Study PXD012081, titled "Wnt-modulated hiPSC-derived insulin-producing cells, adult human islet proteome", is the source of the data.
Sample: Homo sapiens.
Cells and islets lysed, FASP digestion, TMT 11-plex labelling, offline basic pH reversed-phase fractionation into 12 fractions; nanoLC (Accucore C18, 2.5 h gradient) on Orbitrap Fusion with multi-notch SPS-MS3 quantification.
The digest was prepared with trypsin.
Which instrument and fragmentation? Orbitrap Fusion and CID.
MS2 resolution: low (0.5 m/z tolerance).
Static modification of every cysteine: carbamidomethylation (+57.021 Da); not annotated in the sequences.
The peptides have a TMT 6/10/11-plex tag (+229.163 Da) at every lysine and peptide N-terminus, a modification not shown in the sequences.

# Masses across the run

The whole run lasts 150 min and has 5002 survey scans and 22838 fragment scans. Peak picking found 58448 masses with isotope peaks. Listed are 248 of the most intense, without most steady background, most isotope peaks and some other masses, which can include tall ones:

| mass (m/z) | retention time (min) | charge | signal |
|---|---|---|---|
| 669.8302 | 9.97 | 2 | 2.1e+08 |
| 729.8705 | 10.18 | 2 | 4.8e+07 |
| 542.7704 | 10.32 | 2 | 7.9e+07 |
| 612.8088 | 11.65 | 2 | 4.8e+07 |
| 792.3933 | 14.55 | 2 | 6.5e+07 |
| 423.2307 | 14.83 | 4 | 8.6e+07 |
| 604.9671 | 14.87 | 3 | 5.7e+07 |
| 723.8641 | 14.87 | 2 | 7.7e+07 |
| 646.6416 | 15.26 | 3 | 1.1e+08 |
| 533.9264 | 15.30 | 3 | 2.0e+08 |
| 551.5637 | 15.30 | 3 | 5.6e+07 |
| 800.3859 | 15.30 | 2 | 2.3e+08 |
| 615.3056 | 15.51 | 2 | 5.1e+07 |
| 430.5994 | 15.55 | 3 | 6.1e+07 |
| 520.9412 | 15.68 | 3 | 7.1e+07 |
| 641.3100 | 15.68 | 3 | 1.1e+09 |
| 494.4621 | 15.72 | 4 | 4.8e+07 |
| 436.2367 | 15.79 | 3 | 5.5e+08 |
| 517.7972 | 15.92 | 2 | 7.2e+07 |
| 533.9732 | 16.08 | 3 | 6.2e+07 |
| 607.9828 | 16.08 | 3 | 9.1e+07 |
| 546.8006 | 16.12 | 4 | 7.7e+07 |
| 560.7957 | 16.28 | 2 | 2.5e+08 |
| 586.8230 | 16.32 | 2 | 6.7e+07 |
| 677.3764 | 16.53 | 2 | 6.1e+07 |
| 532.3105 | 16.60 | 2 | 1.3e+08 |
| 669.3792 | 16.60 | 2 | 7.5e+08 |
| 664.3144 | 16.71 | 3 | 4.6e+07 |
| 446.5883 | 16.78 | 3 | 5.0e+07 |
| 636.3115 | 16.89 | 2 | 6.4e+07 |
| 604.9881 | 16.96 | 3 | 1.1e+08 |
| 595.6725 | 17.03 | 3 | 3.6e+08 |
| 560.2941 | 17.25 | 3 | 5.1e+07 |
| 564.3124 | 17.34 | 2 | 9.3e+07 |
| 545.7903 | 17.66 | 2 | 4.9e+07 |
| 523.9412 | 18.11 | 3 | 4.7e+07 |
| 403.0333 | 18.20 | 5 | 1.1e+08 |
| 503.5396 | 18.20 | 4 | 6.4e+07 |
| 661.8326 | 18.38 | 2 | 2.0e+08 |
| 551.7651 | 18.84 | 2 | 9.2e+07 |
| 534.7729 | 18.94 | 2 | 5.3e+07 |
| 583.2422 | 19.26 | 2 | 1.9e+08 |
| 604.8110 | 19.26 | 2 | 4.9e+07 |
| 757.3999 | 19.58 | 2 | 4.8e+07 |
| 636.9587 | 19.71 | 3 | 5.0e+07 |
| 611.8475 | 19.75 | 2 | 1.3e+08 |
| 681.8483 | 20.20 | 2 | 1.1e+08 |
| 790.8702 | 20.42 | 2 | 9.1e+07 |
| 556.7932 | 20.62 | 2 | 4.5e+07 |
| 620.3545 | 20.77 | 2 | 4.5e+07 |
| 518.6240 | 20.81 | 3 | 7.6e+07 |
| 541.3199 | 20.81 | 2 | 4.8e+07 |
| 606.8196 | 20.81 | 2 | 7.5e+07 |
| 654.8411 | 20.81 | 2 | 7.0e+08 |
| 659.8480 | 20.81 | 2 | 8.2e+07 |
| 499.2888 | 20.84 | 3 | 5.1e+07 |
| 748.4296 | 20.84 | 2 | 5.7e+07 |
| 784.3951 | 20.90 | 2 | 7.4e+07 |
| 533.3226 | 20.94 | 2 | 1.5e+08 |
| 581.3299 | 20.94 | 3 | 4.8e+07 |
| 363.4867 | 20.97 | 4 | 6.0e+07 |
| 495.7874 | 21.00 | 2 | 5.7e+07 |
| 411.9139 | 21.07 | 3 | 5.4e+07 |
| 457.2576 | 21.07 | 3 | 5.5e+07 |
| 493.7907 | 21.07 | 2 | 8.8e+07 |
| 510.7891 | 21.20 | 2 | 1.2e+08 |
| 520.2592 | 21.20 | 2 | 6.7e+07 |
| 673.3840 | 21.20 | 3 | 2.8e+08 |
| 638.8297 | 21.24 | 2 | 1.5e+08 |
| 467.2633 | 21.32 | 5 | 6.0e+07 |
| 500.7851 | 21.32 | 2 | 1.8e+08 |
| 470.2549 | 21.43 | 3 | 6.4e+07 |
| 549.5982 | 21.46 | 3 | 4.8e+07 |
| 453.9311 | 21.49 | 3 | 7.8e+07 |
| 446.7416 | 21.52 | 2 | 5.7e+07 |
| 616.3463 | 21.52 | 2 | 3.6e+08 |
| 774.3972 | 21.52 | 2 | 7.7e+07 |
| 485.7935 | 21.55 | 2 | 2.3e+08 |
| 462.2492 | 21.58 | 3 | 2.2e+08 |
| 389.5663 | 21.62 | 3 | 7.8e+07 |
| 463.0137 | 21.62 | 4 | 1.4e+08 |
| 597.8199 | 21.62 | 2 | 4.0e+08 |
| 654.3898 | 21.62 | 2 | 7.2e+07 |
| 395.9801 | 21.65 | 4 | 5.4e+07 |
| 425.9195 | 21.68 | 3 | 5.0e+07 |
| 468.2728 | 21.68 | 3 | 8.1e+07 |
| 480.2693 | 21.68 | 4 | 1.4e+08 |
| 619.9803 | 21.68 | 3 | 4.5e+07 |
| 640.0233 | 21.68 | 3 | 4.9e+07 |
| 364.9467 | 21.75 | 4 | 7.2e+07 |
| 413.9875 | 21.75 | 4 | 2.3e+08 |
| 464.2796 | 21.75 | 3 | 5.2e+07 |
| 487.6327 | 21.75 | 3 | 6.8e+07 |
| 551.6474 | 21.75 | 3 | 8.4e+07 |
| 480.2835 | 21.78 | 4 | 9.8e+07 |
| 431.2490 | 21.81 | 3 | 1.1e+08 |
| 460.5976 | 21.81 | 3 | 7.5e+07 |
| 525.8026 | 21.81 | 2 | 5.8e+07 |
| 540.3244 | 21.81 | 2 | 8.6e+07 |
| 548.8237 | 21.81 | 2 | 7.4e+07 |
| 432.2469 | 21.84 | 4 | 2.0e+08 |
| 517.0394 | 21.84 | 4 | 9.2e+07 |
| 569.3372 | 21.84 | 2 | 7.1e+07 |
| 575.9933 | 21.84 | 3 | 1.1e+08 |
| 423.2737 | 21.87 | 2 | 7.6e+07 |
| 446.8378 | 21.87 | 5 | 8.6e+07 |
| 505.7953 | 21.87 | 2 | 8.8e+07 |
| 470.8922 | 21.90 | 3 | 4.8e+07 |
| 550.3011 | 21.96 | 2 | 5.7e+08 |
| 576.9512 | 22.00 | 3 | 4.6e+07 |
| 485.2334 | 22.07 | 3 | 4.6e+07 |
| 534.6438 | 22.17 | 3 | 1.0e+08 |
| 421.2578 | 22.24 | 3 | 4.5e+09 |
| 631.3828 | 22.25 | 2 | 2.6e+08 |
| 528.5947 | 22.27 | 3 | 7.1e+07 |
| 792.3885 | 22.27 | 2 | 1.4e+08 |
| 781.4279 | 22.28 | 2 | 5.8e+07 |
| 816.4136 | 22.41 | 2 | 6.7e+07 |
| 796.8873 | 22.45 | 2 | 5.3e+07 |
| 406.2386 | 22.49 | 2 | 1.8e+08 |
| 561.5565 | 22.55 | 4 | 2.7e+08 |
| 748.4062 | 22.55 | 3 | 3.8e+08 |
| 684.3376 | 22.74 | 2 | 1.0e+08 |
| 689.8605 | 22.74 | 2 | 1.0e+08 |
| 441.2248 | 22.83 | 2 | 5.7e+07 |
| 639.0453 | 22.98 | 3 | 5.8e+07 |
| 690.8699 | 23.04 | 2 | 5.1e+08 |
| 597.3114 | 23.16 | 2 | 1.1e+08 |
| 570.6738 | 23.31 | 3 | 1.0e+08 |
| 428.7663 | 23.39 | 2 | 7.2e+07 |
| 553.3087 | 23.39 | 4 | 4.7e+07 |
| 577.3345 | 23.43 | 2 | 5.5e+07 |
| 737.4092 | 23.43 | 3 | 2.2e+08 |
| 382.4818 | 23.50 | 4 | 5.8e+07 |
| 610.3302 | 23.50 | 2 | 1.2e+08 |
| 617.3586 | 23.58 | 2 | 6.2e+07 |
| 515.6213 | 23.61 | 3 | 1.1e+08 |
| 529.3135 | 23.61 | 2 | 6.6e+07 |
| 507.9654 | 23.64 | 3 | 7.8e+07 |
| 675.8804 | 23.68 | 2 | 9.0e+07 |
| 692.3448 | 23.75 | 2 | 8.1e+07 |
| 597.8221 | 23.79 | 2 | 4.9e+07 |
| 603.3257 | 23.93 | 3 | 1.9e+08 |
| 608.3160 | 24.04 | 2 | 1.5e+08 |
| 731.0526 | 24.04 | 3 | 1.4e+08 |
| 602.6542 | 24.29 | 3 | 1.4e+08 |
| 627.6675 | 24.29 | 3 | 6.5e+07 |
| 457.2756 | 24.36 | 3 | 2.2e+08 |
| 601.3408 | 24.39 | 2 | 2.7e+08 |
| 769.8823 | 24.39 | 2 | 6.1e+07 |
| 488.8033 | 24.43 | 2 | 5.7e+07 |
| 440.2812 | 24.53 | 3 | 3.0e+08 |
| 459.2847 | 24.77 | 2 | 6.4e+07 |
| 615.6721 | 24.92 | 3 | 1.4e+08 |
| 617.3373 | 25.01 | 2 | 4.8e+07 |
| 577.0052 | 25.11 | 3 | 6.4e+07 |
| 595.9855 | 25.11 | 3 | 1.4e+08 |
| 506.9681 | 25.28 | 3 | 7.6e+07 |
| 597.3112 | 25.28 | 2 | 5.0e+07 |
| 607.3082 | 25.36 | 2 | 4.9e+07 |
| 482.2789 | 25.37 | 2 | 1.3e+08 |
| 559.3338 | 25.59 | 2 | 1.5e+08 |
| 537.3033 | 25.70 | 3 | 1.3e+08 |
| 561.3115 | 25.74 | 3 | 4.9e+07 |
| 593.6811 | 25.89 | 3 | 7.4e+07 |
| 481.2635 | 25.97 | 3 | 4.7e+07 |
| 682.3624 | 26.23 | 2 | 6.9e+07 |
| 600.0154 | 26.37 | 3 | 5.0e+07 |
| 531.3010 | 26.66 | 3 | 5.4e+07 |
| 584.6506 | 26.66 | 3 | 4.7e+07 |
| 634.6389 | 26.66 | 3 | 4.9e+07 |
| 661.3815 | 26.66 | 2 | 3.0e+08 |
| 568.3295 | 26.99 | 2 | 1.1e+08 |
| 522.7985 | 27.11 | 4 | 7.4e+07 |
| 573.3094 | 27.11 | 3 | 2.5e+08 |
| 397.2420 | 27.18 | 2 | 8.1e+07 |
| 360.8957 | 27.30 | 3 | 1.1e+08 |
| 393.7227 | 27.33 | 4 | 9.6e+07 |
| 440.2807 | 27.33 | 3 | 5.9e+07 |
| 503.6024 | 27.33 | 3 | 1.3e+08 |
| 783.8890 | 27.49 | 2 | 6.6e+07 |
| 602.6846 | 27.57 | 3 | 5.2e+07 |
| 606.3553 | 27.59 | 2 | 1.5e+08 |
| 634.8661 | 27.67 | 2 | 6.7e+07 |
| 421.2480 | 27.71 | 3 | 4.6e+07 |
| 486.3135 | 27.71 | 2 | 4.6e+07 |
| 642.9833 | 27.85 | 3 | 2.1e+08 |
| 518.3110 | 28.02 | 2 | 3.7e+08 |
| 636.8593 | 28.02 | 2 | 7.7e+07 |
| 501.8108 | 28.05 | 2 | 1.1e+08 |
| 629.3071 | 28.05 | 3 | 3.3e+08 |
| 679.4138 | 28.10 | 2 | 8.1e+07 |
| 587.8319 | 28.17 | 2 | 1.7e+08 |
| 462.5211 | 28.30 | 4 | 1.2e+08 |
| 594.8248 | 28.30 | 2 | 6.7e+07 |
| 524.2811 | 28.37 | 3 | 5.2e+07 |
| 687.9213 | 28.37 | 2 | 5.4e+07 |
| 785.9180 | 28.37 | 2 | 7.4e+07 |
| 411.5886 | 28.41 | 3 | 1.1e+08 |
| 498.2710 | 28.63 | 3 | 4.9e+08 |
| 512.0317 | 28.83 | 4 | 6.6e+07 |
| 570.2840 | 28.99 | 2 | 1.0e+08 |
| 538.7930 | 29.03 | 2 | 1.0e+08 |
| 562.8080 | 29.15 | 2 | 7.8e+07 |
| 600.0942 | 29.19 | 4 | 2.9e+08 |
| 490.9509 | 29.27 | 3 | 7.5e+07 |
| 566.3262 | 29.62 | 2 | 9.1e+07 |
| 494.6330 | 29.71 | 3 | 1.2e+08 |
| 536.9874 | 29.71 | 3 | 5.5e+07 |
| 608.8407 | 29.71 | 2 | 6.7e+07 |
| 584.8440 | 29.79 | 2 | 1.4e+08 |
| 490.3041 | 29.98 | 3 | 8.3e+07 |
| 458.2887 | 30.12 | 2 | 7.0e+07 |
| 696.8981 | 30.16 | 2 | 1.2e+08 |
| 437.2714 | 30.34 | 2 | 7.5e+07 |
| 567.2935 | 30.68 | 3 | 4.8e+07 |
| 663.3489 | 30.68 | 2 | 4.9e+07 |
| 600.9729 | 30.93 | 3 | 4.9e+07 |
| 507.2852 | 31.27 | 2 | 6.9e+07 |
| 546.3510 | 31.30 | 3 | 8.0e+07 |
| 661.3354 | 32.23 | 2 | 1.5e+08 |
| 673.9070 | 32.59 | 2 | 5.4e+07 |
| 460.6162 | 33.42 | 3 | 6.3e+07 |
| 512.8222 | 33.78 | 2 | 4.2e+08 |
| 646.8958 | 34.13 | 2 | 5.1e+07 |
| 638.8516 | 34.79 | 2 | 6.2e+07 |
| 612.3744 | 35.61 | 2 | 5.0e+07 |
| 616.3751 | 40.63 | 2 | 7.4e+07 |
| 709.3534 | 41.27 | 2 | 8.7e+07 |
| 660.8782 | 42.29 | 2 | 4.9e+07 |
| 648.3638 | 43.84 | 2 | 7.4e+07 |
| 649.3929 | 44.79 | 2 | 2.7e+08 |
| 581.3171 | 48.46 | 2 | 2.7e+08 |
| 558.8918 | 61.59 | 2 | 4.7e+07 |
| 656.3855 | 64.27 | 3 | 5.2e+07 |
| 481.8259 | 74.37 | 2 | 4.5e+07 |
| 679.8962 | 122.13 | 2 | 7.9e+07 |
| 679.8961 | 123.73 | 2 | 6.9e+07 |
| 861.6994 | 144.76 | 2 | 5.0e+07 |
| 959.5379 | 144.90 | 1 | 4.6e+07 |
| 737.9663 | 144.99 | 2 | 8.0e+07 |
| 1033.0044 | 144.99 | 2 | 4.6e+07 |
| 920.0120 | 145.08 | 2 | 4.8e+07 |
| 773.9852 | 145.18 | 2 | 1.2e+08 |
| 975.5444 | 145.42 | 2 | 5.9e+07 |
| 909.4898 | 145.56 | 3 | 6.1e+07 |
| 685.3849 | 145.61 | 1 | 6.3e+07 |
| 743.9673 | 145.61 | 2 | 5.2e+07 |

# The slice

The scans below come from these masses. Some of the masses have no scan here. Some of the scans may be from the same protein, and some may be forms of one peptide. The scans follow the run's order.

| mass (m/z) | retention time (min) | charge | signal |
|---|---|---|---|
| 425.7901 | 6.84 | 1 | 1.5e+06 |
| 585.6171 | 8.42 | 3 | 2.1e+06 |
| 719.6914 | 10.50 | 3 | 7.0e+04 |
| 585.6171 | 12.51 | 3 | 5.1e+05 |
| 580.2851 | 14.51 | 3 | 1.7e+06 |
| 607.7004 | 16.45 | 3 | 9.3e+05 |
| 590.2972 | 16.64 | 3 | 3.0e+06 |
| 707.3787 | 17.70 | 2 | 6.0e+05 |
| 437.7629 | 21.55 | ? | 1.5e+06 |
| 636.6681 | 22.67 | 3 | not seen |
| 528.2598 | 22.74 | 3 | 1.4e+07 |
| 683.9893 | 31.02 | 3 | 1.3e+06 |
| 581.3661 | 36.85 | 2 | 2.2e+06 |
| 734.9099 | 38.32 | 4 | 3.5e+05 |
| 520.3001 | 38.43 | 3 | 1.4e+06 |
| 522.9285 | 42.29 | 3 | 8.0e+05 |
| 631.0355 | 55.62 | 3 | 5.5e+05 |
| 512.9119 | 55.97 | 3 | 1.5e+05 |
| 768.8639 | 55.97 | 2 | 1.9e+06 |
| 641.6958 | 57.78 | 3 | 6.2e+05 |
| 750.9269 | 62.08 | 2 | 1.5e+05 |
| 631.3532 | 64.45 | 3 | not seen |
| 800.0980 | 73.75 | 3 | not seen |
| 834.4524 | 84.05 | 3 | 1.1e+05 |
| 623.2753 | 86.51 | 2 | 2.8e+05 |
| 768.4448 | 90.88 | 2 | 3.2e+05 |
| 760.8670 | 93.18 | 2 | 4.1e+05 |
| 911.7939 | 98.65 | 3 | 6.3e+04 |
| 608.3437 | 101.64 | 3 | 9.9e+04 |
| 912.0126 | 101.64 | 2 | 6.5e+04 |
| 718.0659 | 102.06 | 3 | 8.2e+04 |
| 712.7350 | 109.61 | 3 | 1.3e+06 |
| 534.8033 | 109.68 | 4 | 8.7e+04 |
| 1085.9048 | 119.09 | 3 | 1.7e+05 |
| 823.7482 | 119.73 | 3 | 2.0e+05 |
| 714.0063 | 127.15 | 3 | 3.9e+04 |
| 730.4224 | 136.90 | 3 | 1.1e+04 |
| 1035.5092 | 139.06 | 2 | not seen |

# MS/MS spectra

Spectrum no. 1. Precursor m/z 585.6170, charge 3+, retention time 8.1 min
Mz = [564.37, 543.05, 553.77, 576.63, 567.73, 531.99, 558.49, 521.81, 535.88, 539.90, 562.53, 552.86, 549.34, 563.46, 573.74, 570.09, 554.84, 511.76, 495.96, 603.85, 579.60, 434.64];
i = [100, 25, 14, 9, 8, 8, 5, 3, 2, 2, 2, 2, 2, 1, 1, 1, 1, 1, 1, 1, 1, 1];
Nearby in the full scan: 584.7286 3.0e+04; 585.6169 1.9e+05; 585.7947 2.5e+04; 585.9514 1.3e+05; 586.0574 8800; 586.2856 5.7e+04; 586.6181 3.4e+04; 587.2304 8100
Leading candidate: ESM(ox)QM(ox)QVEAERR, probability 60%
Source protein: Stomatin-like protein 2, mitochondrial (STOML2, Q9UJZ1), if the peptide is right
Peak assignments: -

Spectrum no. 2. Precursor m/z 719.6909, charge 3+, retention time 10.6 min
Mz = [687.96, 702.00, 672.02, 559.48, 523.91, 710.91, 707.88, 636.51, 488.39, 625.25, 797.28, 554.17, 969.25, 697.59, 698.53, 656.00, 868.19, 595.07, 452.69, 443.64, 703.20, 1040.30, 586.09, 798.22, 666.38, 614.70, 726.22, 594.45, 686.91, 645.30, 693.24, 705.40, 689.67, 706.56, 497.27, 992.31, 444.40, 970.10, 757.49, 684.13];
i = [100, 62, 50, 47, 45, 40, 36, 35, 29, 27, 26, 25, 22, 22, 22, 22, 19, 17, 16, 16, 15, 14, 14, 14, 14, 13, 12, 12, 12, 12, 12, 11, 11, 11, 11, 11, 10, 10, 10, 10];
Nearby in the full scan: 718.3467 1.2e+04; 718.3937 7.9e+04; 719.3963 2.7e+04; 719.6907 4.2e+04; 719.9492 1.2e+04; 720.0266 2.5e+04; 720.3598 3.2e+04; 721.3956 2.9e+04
Leading candidate: GSSAGGGGSGAAAATAATAGGQHR, probability 90%
Source protein: Interferon-related developmental regulator 1 (IFRD1, O00458)
Peak assignments: 497.27 [y4], 523.91 [b12(2+)], 554.17 [y5], 559.48 [b13(2+)], 625.25 [y6], 636.51 [b15-H2O(2+)], 645.30 [b15(2+)], 656.00 [y15(2+)], 672.02 [b16-H2O(2+)], 726.22 [y7], 797.28 [y8], 798.22 [y8+i], 868.19 [y9], 969.25 [y10], 970.10 [y10+i], 992.31 [b23(2+)], 1040.30 [y11]

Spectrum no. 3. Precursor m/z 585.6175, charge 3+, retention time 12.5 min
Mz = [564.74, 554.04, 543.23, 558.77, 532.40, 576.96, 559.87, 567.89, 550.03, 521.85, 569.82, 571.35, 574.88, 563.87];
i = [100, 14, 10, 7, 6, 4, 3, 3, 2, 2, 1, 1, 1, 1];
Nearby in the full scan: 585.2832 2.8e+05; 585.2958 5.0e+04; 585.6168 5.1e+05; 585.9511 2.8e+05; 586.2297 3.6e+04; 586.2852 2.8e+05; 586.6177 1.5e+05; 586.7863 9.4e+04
Leading candidate: ESM(ox)QM(ox)QVEAERR, probability 60%
Source protein: Stomatin-like protein 2, mitochondrial (STOML2, Q9UJZ1), if the peptide is right
Peak assignments: -

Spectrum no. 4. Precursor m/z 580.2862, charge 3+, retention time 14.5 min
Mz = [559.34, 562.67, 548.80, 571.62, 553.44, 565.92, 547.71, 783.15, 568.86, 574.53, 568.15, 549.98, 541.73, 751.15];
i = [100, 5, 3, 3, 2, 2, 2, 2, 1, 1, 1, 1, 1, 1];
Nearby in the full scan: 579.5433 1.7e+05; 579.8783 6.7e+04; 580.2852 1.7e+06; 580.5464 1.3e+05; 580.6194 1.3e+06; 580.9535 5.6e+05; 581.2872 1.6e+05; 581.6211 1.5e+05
Leading candidate: ESMQM(ox)QVEAERR, probability 30%; or ESM(ox)QMQVEAERR, probability 30%
Too few site-determining ions to place the modification firmly.
Source protein: Stomatin-like protein 2, mitochondrial (STOML2, Q9UJZ1), if the peptide is right
Peak assignments, assuming the first: 559.34 [b3-H2O]

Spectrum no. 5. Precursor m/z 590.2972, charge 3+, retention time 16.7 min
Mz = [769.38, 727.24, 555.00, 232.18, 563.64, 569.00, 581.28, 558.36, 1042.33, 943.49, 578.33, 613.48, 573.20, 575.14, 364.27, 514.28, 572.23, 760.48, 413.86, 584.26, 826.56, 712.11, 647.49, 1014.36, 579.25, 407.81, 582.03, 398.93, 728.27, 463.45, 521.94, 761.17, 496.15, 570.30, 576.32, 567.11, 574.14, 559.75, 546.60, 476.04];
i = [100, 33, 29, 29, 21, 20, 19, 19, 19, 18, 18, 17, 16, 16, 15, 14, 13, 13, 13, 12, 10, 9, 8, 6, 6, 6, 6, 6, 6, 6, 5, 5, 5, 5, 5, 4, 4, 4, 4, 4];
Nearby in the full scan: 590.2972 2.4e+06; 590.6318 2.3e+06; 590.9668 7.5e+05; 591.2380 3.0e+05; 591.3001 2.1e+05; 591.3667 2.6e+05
Leading candidate: NGLVNSEVHNEDGR, probability 99%
Source protein: Transmembrane protein 106B (TMEM106B, Q9NUM4)
Peak assignments: 232.18 [y2], 364.27 [y6(2+) or b5(2+)], 413.86 [y7(2+)], 463.45 [b7-H2O(2+)], 496.15 [b3-H2O], 514.28 [b3], 572.23 [y5-H2O], 573.20 [y5-NH3], 574.14 [y5-NH3+i], 581.28 [b9-H2O(2+)], 584.26 [parent-H2O(3+)], 613.48 [b4], 647.49 [b10(2+)], 712.11 [b11(2+)], 727.24 [y6], 728.27 [y6+i], 760.48 [b12-H2O(2+)], 769.38 [b12(2+)], 826.56 [y7], 943.49 [b7], 1042.33 [y9]

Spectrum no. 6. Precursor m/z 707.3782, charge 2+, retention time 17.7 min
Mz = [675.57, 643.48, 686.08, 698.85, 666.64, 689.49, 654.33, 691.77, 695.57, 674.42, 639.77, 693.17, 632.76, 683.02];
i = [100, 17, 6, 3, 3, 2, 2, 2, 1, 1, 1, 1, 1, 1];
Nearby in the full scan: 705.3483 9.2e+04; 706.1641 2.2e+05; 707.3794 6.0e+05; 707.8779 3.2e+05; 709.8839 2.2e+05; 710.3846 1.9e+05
Leading candidate: M(ox)ESQGIM(ox)K, probability 60%
Source protein: Centromere protein F (CENPF, P49454), if the peptide is right
Peak assignments: -

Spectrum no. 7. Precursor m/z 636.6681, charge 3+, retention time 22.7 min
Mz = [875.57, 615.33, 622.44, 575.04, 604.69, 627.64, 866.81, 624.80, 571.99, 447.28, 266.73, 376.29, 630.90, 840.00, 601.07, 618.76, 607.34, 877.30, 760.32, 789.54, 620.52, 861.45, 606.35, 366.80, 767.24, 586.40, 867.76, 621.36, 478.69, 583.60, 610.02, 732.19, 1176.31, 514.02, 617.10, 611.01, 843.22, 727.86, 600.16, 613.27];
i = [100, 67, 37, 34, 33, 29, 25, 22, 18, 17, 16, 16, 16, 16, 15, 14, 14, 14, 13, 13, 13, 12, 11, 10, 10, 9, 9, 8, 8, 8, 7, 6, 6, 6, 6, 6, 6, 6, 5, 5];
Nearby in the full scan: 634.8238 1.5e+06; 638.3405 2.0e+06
Leading candidate: TGGGEETWEAEKR, probability 99%
Source protein: Paralemmin-3 (PALM3, A6NDB9)
Peak assignments: 266.73 [y2(2+)], 366.80 [y4(2+)], 575.04 [y7(2+)], 613.27 [b5-H2O], 615.33 [b10-H2O(2+)], 760.32 [b6], 789.54 [y12(2+)], 861.45 [y5 or b7], 1176.31 [b9]

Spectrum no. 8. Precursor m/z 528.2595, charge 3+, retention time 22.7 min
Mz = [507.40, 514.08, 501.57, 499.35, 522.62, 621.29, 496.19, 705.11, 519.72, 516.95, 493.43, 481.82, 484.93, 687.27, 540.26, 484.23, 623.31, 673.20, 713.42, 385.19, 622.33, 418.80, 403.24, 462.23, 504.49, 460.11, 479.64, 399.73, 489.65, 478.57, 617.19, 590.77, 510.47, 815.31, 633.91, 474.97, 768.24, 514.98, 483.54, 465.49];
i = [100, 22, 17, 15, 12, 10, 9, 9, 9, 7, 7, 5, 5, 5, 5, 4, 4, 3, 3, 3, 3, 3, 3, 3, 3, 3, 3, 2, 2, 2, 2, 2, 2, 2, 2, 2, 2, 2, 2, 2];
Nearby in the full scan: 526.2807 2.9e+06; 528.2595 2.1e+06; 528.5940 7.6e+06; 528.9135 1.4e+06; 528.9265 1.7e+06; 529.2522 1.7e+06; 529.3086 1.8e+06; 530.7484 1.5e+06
Leading candidate: YNNFQM(ox)HLDR, probability 99%
Source protein: Protein transport protein Sec24D (SEC24D, O94855)
Peak assignments: 403.24 [y3], 481.82 [y7(2+)], 507.40 [b2], 540.26 [y4], 590.77 [b7(2+)], 621.29 [b3], 622.33 [b3+i], 687.27 [y5], 705.11 [b9(2+)], 815.31 [y6]

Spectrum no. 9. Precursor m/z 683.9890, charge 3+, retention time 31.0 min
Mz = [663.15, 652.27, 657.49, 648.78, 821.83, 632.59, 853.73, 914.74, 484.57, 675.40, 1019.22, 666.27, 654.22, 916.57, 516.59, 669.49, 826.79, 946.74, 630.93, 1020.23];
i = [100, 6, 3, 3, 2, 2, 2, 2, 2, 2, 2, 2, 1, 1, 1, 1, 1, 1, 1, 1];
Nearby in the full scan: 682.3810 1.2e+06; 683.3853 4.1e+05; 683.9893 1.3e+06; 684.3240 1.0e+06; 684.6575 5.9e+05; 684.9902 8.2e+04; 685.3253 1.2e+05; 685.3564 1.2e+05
Leading candidate: DGYYM(ox)RPCVLTNCR, probability 60%
Source protein: 4-trimethylaminobutyraldehyde dehydrogenase (ALDH9A1, P49189), if the peptide is right
Peak assignments: 663.15 [y5], 853.73 [y13(2+)]

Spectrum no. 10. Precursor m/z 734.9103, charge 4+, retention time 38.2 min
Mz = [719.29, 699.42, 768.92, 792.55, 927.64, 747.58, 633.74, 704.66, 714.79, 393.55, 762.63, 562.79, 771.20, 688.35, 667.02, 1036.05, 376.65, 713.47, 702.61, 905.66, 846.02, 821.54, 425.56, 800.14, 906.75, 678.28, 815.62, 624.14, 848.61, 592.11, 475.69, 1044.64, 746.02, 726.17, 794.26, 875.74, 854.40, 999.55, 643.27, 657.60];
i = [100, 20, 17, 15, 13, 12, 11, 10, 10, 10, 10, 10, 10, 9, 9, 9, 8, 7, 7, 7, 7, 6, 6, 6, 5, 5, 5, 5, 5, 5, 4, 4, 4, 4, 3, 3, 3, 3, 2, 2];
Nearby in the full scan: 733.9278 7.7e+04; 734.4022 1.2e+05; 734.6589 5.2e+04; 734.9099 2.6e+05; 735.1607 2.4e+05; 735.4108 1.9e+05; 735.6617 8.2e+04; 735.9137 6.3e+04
Leading candidate: M(ox)KDQGPDKENSGAIEASVK, probability 99%
Source protein: Protein virilizer homolog (VIRMA, Q69YN4)
Peak assignments: 376.65 [y1], 425.56 [b3(2+)], 475.69 [y2], 562.79 [y3], 624.14 [b7(2+)], 633.74 [y4], 688.35 [b13(3+)], 762.63 [y5], 875.74 [y6], 1036.05 [y16-H2O(2+)]

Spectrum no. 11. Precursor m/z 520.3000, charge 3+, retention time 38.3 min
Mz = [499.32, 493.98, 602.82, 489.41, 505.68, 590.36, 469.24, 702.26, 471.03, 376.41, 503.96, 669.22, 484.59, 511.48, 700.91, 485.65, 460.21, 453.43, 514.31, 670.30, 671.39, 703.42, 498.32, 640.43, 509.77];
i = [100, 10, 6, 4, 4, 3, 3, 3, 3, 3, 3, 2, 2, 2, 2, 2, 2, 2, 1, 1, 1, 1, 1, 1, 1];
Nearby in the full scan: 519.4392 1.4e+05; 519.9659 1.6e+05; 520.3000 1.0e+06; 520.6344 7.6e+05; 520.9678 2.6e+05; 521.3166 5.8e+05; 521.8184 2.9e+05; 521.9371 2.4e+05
Leading candidate: RM(ox)CYLTIK, probability 90%
Source protein: Coatomer subunit gamma-1 (COPG1, Q9Y678) (or a close relative)
Peak assignments: 376.41 [y1], 489.41 [y2], 590.36 [y3]

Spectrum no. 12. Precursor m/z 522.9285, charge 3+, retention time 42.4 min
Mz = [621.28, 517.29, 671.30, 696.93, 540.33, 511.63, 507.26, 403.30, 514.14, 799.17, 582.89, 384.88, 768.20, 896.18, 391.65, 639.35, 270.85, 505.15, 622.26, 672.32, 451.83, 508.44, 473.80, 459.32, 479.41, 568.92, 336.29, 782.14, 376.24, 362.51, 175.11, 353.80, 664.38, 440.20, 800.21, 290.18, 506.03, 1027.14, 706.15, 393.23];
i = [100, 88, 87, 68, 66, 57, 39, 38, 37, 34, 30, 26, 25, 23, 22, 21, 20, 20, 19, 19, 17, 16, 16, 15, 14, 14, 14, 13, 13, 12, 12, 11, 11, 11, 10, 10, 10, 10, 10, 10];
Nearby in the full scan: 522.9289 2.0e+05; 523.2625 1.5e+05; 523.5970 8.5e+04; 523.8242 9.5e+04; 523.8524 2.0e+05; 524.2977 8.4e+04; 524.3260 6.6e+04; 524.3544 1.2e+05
Compared with scan 8, the neutral mass is about 15.99 Da lighter. Shared peaks include scan 8's b2, b3, y3 and y4. Shifted by that mass, divided by the ion's charge: that scan's b7(2+) to 582.89, b9(2+) to 696.93, y5 to 671.30, y6 to 799.17, y7(2+) to 473.80.
Leading candidate: YNNFQMHLDR, probability 99%
Source protein: Protein transport protein Sec24D (SEC24D, O94855)
Peak assignments: 175.11 [y1], 270.85 [y4(2+)], 290.18 [y2], 336.29 [y5(2+)], 393.23 [b1], 403.30 [y3], 473.80 [y7(2+)], 507.26 [b2], 508.44 [b2+i], 514.14 [b6(2+)], 517.29 [parent-H2O(3+)], 540.33 [y4], 582.89 [b7(2+)], 621.28 [b3], 622.26 [b3+i], 639.35 [b8(2+)], 671.30 [y5], 672.32 [y5+i], 696.93 [b9(2+)], 768.20 [b4], 799.17 [y6], 800.21 [y6+i]

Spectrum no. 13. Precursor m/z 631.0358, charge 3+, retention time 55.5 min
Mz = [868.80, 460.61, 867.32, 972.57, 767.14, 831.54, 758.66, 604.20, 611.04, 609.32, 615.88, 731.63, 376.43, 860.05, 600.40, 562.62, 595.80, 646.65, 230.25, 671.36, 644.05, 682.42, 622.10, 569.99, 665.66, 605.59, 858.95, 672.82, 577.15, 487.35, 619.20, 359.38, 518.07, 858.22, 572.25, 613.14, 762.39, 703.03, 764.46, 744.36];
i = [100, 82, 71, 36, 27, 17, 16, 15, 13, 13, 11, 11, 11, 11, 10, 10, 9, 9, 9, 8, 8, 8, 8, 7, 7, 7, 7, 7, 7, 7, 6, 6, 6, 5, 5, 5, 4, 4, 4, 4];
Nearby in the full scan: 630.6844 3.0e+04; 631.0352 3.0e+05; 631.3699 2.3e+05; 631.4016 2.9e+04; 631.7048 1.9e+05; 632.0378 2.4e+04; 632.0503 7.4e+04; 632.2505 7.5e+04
Leading candidate: EAGIAWDKGEK, probability 99%
Source protein: Integrator complex subunit 1 (INTS1, Q8N201)
Peak assignments: 376.43 [y1], 460.61 [y4(2+)], 518.07 [y5(2+)], 562.62 [y3], 600.40 [b4], 611.04 [y6(2+)], 646.65 [y7(2+)], 665.66 [b8(2+)], 671.36 [b5], 703.03 [y8(2+)], 731.63 [y9(2+)], 758.66 [b10(2+)], 767.14 [y10(2+)], 972.57 [b7]

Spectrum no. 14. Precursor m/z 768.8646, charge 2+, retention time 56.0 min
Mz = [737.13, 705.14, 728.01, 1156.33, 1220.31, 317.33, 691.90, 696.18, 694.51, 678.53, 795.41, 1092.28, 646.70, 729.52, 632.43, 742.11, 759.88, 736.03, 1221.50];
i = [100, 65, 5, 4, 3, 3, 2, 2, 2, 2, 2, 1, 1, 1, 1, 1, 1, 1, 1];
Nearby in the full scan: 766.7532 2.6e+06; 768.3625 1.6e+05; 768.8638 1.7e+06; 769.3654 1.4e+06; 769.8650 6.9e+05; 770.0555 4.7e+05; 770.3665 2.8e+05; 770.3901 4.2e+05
Leading candidate: SPFAYCM(ox)M(ox)IR, probability 90%
Source protein: Coatomer subunit gamma-1 (COPG1, Q9Y678)
Peak assignments: 317.33 [b1], 795.41 [b5], 1220.31 [y9]

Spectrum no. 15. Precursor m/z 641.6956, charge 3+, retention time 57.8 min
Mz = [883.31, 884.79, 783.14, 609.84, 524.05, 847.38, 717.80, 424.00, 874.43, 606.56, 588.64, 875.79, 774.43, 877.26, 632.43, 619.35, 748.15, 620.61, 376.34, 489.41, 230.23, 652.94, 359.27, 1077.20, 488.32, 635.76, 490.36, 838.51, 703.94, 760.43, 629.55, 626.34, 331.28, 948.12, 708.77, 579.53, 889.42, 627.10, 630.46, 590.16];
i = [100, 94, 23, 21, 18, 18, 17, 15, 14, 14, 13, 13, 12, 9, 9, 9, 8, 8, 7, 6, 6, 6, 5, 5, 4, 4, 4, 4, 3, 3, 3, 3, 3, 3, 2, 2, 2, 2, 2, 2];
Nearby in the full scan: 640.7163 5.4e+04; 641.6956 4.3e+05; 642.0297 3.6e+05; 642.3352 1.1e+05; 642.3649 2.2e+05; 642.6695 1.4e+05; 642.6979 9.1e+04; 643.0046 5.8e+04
Leading candidate: EMEEEAEKLK, probability 99%
Source protein: Polyadenylate-binding protein 2 (PABPN1, Q86U42) (or a close relative)
Peak assignments: 331.28 [a1], 359.27 [b1], 376.34 [y1], 424.00 [y3(2+)], 488.32 [y4(2+)], 489.41 [y2], 524.05 [y5(2+)], 579.53 [y6-H2O(2+)], 588.64 [y6(2+)], 619.35 [b3], 635.76 [parent-H2O(3+)], 652.94 [y7(2+)], 717.80 [y8(2+) or b8(2+)], 783.14 [y9(2+)]

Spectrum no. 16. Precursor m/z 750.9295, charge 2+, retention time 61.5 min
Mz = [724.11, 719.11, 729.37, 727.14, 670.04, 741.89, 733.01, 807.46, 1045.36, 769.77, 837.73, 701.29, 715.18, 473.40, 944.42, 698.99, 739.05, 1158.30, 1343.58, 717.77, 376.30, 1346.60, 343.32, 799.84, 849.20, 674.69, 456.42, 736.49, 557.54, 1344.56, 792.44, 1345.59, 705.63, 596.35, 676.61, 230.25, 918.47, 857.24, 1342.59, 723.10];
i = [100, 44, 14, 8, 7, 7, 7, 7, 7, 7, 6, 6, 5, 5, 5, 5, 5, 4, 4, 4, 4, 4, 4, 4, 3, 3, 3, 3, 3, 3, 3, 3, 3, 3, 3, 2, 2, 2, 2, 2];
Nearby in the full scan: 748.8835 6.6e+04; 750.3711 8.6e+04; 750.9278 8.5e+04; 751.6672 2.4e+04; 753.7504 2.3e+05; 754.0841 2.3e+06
Leading candidate: LLTSTCGYK, probability 90%
Source protein: Integrator complex subunit 1 (INTS1, Q8N201)
Peak assignments: 343.32 [b1], 376.30 [y1], 456.42 [b2], 596.35 [y3], 727.14 [b5-H2O], 741.89 [parent-H2O(2+)], 1045.36 [y7]

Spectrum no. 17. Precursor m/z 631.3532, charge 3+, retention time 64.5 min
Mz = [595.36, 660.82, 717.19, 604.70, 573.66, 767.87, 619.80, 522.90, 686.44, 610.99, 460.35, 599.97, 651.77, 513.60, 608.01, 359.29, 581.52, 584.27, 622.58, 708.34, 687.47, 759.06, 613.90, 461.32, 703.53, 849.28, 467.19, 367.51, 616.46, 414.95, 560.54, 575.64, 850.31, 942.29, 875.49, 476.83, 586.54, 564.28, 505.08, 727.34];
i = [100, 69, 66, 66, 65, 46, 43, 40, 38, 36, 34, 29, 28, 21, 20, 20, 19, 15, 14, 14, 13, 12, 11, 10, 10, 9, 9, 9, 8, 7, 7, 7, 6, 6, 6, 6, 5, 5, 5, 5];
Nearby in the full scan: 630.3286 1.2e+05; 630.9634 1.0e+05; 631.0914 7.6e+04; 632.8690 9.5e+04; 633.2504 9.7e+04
Leading candidate: IQQQTNTYIITPSR, probability 99%
Source protein: RNA-binding protein MEX3A (MEX3A, A1L020)
Peak assignments: 359.29 [y3], 460.35 [y4], 461.32 [y4+i], 513.60 [b7-H2O(2+)], 573.66 [y5], 581.52 [b3-H2O], 660.82 [b9(2+)], 686.44 [y6], 687.47 [y6+i], 717.19 [b10(2+)], 727.34 [b4], 767.87 [b11(2+)]

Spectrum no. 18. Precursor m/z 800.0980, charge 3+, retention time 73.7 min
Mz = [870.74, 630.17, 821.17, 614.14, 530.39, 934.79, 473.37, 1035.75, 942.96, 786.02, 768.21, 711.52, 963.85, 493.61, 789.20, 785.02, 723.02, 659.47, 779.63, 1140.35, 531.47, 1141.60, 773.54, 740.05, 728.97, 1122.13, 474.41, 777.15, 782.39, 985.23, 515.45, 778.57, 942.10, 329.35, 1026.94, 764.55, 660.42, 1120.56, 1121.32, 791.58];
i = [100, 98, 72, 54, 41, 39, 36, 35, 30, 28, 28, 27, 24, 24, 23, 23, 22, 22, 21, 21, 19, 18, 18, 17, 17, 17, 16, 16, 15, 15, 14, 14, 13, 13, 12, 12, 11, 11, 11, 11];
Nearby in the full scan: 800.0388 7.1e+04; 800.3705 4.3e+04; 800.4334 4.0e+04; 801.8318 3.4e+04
Leading candidate: VWPNVEADGSEPTKTPGR, probability 90%
Source protein: Phosphatidylinositol 3-kinase catalytic subunit type 3 (PIK3C3, Q8NEB9)
Peak assignments: 329.35 [b1 or y3], 493.61 [y7(2+)], 515.45 [b2], 630.17 [y10(2+)], 723.02 [y12(2+)], 778.57 [y13-H2O(2+)], 942.96 [y16(2+)], 985.23 [b14(2+)], 1035.75 [y17(2+) or b15(2+)]

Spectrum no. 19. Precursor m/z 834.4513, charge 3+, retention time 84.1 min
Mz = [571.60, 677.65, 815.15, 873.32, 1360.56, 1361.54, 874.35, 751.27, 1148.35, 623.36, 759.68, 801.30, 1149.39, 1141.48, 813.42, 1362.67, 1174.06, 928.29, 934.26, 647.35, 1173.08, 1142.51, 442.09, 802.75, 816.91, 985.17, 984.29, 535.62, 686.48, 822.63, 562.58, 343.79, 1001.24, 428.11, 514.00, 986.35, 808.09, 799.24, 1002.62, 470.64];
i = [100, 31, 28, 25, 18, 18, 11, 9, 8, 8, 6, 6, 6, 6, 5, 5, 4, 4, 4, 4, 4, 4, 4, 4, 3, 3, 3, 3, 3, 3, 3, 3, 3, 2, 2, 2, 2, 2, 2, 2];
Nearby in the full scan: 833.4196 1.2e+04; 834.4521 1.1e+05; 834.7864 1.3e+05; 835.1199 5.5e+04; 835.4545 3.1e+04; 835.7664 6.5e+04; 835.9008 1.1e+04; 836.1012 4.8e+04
Leading candidate: VKPVGSDPDFQPELSGAGSR, probability 99%
Source protein: Thioredoxin-like protein 1 (TXNL1, O43396)
Peak assignments: 343.79 [b2(2+)], 571.60 [b7(2+)], 647.35 [y7], 677.65 [b9(2+)], 686.48 [b2], 751.27 [b10(2+)], 801.30 [y16-H2O(2+)], 815.15 [b11(2+)], 873.32 [y9], 874.35 [y9+i], 1001.24 [y10], 1141.48 [b7], 1142.51 [b7+i], 1148.35 [y11], 1149.39 [y11+i], 1360.56 [y13], 1361.54 [y13+i]

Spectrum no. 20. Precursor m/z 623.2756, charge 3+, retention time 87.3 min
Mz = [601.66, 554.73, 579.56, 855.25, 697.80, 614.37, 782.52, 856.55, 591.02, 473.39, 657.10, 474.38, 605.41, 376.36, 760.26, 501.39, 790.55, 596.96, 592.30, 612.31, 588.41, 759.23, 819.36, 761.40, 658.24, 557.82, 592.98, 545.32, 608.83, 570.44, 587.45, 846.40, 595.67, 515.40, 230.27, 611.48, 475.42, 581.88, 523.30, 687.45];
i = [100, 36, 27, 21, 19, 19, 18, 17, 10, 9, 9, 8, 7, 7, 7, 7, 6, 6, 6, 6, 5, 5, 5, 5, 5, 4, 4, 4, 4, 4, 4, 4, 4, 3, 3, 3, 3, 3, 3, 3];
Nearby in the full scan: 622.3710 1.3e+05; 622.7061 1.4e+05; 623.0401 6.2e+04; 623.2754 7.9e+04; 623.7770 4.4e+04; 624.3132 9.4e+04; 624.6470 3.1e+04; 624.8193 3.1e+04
Leading candidate: none found

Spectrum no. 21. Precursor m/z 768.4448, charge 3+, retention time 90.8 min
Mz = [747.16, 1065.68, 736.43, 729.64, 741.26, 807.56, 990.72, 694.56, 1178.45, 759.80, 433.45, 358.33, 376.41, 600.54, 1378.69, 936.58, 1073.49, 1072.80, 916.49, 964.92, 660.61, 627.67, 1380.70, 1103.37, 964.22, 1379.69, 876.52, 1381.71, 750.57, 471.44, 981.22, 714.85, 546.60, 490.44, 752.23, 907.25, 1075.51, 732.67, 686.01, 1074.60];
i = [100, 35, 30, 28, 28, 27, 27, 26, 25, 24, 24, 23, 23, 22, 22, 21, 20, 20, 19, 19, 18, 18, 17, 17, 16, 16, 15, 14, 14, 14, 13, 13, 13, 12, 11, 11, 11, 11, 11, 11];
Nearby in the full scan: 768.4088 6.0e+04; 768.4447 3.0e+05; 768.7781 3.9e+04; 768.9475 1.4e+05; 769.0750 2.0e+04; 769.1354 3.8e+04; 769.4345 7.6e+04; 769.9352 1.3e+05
Leading candidate: LGGSQEDQIKNAIDK, probability 90%
Source protein: Transaldolase (TALDO1, P37837)
Peak assignments: 358.33 [y1-H2O], 376.41 [y1], 694.56 [y8(2+)], 752.23 [y9(2+)], 807.56 [y10-H2O(2+)], 907.25 [b13(2+)], 916.49 [b7], 964.92 [b14(2+)], 981.22 [y14(2+)]

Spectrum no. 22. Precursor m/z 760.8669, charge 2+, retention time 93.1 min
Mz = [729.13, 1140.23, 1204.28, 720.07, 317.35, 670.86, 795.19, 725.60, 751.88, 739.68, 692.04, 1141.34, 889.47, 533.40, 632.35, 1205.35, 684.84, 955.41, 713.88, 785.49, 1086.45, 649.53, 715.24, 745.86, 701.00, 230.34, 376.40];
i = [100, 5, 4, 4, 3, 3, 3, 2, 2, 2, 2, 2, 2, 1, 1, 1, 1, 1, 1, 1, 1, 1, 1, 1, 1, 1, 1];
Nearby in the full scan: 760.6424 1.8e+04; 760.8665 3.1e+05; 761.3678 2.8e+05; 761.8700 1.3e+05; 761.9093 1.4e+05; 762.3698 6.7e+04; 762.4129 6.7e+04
Relative to scan 14, the neutral mass is about 16.00 Da lighter. Shared peaks include that scan's b1 and b5. Shifted by that mass: that scan's y9 to 1204.28.
Leading candidate: SPFAYCMM(ox)IR, probability 80%; or SPFAYCM(ox)MIR, probability 10%
Too few site-determining ions to place the modification firmly.
Source protein: Coatomer subunit gamma-1 (COPG1, Q9Y678)
Peak assignments, assuming the first: 317.35 [b1], 751.88 [parent-H2O(2+)], 795.19 [b5], 955.41 [b6], 1086.45 [b7], 1204.28 [y9], 1205.35 [y9+i]

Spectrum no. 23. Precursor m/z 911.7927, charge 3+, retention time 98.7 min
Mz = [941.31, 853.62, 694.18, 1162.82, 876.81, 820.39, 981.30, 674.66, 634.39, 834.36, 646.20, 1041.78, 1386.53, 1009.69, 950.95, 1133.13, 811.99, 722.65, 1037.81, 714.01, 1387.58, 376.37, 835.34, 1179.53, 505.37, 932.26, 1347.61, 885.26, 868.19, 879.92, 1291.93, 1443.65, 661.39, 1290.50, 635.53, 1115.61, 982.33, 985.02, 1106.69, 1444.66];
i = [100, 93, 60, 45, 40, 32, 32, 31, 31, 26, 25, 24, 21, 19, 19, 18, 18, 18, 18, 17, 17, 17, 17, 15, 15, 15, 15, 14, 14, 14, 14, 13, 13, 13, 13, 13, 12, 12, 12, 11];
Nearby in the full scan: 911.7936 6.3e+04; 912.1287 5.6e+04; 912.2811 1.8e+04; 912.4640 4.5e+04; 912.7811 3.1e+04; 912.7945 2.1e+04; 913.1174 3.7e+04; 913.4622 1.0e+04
Leading candidate: QM(diox)NMSPPPGNAGPVIM(ox)SIEEK, probability 65%; or QMNM(diox)SPPPGNAGPVIM(ox)SIEEK, probability 20%
Too few site-determining ions to place the modification firmly.
Source protein: Polyadenylate-binding protein 2 (PABPN1, Q86U42) (or a close relative)
Peak assignments, assuming the first: 376.37 [y1], 505.37 [y2], 634.39 [y3], 635.53 [y3+i], 646.20 [y9(2+)], 674.66 [y10(2+)], 694.18 [b11(2+)], 722.65 [b12(2+)], 820.39 [b14(2+)], 834.36 [y5], 835.34 [y5+i], 853.62 [b5], 868.19 [b15-H2O(2+)], 876.81 [b15(2+)], 932.26 [y16-H2O(2+) or b6-H2O], 941.31 [y16(2+)], 950.95 [b16(2+)], 981.30 [y6], 982.33 [y6+i], 985.02 [y17(2+) or b17-H2O(2+)], 1041.78 [b18-H2O(2+) or y18-NH3(2+)], 1179.53 [b20(2+) or y20-H2O(2+)], 1290.50 [y9], 1347.61 [y10], 1386.53 [b11], 1387.58 [b11+i], 1443.65 [b12], 1444.66 [b12+i]

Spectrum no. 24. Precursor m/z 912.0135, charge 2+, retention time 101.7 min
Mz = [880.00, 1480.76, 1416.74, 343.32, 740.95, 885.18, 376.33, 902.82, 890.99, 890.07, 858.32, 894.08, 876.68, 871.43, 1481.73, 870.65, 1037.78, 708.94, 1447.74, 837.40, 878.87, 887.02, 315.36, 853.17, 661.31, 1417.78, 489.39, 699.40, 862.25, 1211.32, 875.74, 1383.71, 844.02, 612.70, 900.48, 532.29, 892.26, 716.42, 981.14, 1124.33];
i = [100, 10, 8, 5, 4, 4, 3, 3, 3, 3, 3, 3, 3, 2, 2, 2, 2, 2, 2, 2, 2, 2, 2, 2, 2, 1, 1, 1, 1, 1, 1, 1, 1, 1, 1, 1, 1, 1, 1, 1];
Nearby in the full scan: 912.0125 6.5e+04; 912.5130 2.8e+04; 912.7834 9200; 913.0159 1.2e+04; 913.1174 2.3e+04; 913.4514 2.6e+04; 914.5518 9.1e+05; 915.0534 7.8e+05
Leading candidate: LPTASTCM(ox)NLLK, probability 90%
Source protein: Ubiquitin-protein ligase E3C (UBE3C, Q15386)
Peak assignments: 343.32 [b1], 376.33 [y1], 489.39 [y2], 740.95 [y11(2+)], 1447.74 [b11], 1480.76 [y11], 1481.73 [y11+i]

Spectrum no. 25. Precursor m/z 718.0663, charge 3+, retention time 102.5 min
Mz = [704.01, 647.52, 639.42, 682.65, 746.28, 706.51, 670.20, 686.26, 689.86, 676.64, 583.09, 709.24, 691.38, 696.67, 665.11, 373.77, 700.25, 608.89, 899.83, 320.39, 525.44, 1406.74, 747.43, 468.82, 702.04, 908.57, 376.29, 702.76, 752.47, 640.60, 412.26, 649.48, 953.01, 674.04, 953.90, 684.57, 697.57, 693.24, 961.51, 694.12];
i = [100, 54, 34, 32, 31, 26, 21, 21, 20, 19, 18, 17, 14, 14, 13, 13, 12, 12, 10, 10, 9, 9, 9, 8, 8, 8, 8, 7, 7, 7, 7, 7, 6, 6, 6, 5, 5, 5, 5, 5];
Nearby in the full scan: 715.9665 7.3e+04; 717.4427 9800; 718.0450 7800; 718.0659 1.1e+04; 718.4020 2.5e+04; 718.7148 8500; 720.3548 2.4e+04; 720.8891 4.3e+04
Leading candidate: IATGHNIIDELPP(ox)CK, probability 85%
Source protein: Synaptophysin-like protein 1 (SYPL1, Q16563)
Peak assignments: 373.77 [y4(2+)], 376.29 [y1], 412.26 [b6(2+)], 468.82 [b7(2+)], 525.44 [b8(2+)], 583.09 [b9(2+)], 608.89 [y8(2+)], 647.52 [b10(2+)], 649.48 [y3], 665.11 [y9(2+)], 691.38 [b5-H2O], 704.01 [b11(2+)], 709.24 [b5], 746.28 [y4], 747.43 [y4+i], 752.47 [b12(2+)], 1406.74 [b11]

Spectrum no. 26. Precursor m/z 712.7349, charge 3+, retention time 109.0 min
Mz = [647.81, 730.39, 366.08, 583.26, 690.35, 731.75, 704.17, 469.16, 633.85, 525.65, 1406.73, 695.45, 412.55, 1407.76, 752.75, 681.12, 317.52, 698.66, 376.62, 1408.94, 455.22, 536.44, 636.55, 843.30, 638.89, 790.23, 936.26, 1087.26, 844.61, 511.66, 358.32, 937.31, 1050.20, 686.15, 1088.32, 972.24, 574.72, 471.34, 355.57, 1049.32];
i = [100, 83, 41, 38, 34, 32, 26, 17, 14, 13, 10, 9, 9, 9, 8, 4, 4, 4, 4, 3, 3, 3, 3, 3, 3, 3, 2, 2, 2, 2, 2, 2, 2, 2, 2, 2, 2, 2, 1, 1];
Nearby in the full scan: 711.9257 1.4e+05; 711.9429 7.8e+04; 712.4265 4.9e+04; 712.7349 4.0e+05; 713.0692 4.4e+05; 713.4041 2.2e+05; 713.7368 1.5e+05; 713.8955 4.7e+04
Compared with scan 25, the neutral mass is about 15.99 Da lighter. Recurring here: that scan's b6(2+), b7(2+), b8(2+), b9(2+), b10(2+), b11, b11(2+) and b12(2+). Shifted by that mass, divided by the ion's charge: that scan's y4 to 730.39, y4(2+) to 366.08.
Leading candidate: IATGHNIIDELPPCK, probability 99%
Source protein: Synaptophysin-like protein 1 (SYPL1, Q16563)
Peak assignments: 317.52 [y3(2+)], 366.08 [y4(2+)], 412.55 [b6(2+)], 469.16 [b7(2+)], 525.65 [b8(2+)], 536.44 [y2], 583.26 [b9(2+)], 647.81 [b10(2+)], 704.17 [b11(2+)], 730.39 [y4], 752.75 [b12(2+)], 843.30 [y5], 1406.73 [b11], 1407.76 [b11+i]

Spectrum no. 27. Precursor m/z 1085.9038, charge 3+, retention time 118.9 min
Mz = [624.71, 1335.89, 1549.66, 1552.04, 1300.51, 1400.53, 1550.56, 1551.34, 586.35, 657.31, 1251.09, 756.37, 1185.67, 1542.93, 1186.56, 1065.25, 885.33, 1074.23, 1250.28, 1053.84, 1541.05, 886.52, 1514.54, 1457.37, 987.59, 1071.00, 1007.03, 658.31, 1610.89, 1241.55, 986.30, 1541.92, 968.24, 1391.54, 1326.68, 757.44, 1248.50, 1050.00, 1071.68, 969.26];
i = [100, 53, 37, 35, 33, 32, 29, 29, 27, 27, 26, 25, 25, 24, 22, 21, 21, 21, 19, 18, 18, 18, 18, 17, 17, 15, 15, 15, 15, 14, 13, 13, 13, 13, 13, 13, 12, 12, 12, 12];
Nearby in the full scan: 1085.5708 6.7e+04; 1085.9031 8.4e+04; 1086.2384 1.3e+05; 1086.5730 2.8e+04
Leading candidate: NLEAVETLGSTSTICSDKTGTLTQNR isolated at M+1, probability 80%; or NLEAVETLGSTSTICSDKTGTLTQN(deam)R, probability 5%
Source protein: Sodium/potassium-transporting ATPase subunit alpha-1 (ATP1A1, P05023) (or a close relative)
Peak assignments, assuming the first: 586.35 [b3], 624.71 [y9(2+)], 657.31 [b4], 658.31 [b4+i], 756.37 [b5], 757.44 [b5+i], 885.33 [b6], 986.30 [b7], 1050.00 [y17(2+)], 1185.67 [y20(2+)], 1250.28 [y21(2+)], 1541.05 [b25(2+)]

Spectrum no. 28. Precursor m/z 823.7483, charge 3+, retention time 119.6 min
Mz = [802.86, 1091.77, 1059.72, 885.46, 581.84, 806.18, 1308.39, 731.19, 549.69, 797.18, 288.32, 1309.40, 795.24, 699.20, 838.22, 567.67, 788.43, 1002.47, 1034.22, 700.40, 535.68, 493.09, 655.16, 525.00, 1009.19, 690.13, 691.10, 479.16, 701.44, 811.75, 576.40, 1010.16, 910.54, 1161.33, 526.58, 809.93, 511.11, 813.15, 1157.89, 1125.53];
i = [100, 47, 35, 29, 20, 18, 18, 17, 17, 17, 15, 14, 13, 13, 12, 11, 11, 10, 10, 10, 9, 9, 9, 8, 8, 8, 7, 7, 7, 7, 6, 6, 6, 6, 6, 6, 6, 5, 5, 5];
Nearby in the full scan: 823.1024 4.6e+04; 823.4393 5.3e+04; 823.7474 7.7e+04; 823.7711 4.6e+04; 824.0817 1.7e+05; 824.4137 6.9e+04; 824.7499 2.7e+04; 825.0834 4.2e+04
Leading candidate: GRPITM(ox)FIPSDVDNYDDIR, probability 90%
Source protein: Echinoderm microtubule-associated protein-like 4 (EML4, Q9HC35)
Peak assignments: 288.32 [y2], 525.00 [b7(2+)], 655.16 [y11(2+)], 731.19 [b11(2+)], 795.24 [y6], 838.22 [b13(2+)], 1009.19 [y8], 1034.22 [b16(2+)], 1091.77 [y18(2+) or b17(2+)], 1161.33 [b8], 1308.39 [y11], 1309.40 [y11+i]

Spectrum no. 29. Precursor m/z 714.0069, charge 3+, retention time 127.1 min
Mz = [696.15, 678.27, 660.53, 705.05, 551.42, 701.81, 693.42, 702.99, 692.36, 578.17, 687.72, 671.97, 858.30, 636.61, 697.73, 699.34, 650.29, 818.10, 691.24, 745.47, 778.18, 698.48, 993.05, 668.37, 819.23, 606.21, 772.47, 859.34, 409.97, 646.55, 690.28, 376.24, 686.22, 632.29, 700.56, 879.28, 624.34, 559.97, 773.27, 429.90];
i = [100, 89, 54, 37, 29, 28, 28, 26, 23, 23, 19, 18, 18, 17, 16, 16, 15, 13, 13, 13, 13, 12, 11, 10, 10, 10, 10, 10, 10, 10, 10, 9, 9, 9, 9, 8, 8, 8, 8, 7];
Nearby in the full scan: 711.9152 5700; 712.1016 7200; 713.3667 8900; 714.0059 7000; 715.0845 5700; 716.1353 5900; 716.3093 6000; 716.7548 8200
Leading candidate: LECLLNECTSLCENR, probability 90%
Source protein: Centromere protein F (CENPF, P49454)
Peak assignments: 429.90 [b5(2+)], 551.42 [b7(2+)], 578.17 [y4], 632.29 [b3], 691.24 [y5], 745.47 [b4], 778.18 [y6], 858.30 [b5], 859.34 [b5+i], 879.28 [y7]

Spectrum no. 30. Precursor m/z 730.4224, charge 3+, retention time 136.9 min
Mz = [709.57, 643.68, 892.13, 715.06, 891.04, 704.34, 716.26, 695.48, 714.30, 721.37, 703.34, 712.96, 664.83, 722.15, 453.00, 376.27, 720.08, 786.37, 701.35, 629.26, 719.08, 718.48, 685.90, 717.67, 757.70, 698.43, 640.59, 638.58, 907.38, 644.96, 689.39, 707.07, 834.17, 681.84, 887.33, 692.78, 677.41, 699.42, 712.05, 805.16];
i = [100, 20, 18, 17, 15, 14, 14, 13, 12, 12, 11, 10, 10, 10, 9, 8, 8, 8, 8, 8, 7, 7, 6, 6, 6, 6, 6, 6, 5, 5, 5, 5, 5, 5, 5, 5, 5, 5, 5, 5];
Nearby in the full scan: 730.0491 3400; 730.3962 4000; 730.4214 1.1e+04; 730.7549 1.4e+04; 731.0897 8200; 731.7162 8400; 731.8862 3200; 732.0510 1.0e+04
Leading candidate: GRELSLVGPFPGLNM(ox)K, probability 90%
Source protein: Probable serine carboxypeptidase CPVL (CPVL, Q9H3G5)
Peak assignments: 376.27 [y1], 453.00 [y6(2+)], 643.68 [b10(2+)], 709.57 [y11(2+)], 834.17 [b14(2+)]

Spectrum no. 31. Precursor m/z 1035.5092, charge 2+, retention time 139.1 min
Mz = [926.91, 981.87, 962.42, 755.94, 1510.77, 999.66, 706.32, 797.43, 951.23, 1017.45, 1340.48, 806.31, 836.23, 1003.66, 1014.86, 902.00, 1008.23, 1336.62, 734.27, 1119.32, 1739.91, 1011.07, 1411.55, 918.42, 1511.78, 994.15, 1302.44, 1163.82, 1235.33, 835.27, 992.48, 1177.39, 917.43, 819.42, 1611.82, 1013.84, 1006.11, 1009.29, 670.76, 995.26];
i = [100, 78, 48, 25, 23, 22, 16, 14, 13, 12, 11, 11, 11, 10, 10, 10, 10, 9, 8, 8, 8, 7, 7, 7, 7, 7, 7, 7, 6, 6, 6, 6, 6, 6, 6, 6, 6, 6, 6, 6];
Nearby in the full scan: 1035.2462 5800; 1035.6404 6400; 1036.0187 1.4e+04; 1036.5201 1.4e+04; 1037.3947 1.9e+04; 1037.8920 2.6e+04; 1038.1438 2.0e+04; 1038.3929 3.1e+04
Leading candidate: ASYGVEDPEYAVTQLAQ, probability 90%
Source protein: Stomatin-like protein 2, mitochondrial (STOML2, Q9UJZ1)
Peak assignments: 836.23 [b6], 951.23 [b7], 1119.32 [y10], 1177.39 [b9], 1340.48 [b10], 1411.55 [b11], 1510.77 [b12], 1511.78 [b12+i], 1611.82 [b13], 1739.91 [b14]

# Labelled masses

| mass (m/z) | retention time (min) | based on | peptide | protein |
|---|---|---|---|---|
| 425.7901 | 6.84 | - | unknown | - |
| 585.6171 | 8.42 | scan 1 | ESM(ox)QM(ox)QVEAERR (uncertain) | STOML2, if the peptide is right |
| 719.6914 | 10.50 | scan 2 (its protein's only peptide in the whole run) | GSSAGGGGSGAAAATAATAGGQHR | IFRD1 (rests on one peptide) |
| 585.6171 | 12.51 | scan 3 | ESM(ox)QM(ox)QVEAERR (uncertain) | STOML2, if the peptide is right |
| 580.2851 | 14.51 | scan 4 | ESMQM(ox)QVEAERR (only a guess) | STOML2, if the peptide is right |
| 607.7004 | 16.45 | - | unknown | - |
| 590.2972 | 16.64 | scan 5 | NGLVNSEVHNEDGR | TMEM106B |
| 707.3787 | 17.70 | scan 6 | M(ox)ESQGIM(ox)K (uncertain) | CENPF, if the peptide is right |
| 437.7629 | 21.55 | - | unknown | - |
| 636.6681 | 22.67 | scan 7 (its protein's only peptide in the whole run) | TGGGEETWEAEKR | PALM3 (rests on one peptide) |
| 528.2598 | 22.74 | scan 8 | YNNFQM(ox)HLDR | SEC24D |
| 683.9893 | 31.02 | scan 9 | DGYYM(ox)RPCVLTNCR (uncertain) | ALDH9A1, if the peptide is right |
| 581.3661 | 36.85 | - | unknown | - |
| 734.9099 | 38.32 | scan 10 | M(ox)KDQGPDKENSGAIEASVK | VIRMA |
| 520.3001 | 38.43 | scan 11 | RM(ox)CYLTIK | COPG1 (or a close relative) |
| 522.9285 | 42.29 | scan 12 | YNNFQMHLDR | SEC24D |
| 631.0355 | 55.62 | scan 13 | EAGIAWDKGEK | INTS1 |
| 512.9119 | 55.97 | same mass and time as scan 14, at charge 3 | SPFAYCM(ox)M(ox)IR | COPG1 |
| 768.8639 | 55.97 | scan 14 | SPFAYCM(ox)M(ox)IR | COPG1 |
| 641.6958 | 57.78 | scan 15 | EMEEEAEKLK | PABPN1 (or a close relative) |
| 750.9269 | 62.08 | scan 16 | LLTSTCGYK | INTS1 |
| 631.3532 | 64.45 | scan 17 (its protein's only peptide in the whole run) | IQQQTNTYIITPSR | MEX3A (rests on one peptide) |
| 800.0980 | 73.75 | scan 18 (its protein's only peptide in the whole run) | VWPNVEADGSEPTKTPGR | PIK3C3 (rests on one peptide) |
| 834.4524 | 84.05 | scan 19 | VKPVGSDPDFQPELSGAGSR | TXNL1 |
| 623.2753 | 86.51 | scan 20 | unknown | - |
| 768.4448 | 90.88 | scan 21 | LGGSQEDQIKNAIDK | TALDO1 |
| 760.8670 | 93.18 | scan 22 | SPFAYCMM(ox)IR (site uncertain) | COPG1 |
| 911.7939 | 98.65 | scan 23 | QM(diox)NMSPPPGNAGPVIM(ox)SIEEK (site uncertain) | PABPN1 (or a close relative) |
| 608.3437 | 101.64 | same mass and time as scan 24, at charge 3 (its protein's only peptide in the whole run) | LPTASTCM(ox)NLLK | UBE3C (rests on one peptide) |
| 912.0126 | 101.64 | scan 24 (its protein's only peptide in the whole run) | LPTASTCM(ox)NLLK | UBE3C (rests on one peptide) |
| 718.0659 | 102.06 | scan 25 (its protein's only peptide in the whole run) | IATGHNIIDELPP(ox)CK | SYPL1 (rests on one peptide) |
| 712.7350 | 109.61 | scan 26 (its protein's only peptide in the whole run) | IATGHNIIDELPPCK | SYPL1 (rests on one peptide) |
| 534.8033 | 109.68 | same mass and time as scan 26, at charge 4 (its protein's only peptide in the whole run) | IATGHNIIDELPPCK | SYPL1 (rests on one peptide) |
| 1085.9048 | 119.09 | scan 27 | NLEAVETLGSTSTICSDKTGTLTQNR isolated at M+1 (modification uncertain) | ATP1A1 (or a close relative) |
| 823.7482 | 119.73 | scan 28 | GRPITM(ox)FIPSDVDNYDDIR | EML4 |
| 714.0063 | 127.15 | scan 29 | LECLLNECTSLCENR | CENPF |
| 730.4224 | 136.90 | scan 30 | GRELSLVGPFPGLNM(ox)K | CPVL |
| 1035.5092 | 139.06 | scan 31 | ASYGVEDPEYAVTQLAQ | STOML2 |

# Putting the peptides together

- Scans 11, 14 and 22: 2 peptides of Coatomer subunit gamma-1 (COPG1, Q9Y678). These scans cover residues 86-93 and 225-234 of its 874 residues. 1 of the peptides could also come from a close relative.
- Scans 13 and 16: 2 peptides of Integrator complex subunit 1 (INTS1, Q8N201). These scans cover residues 353-361 and 559-569 of its 2190 residues.
- Scans 15 and 23: 2 peptides of Polyadenylate-binding protein 2 (PABPN1, Q86U42). These scans cover residues 128-137 and 146-166 of its 306 residues. Each could also come from a close relative.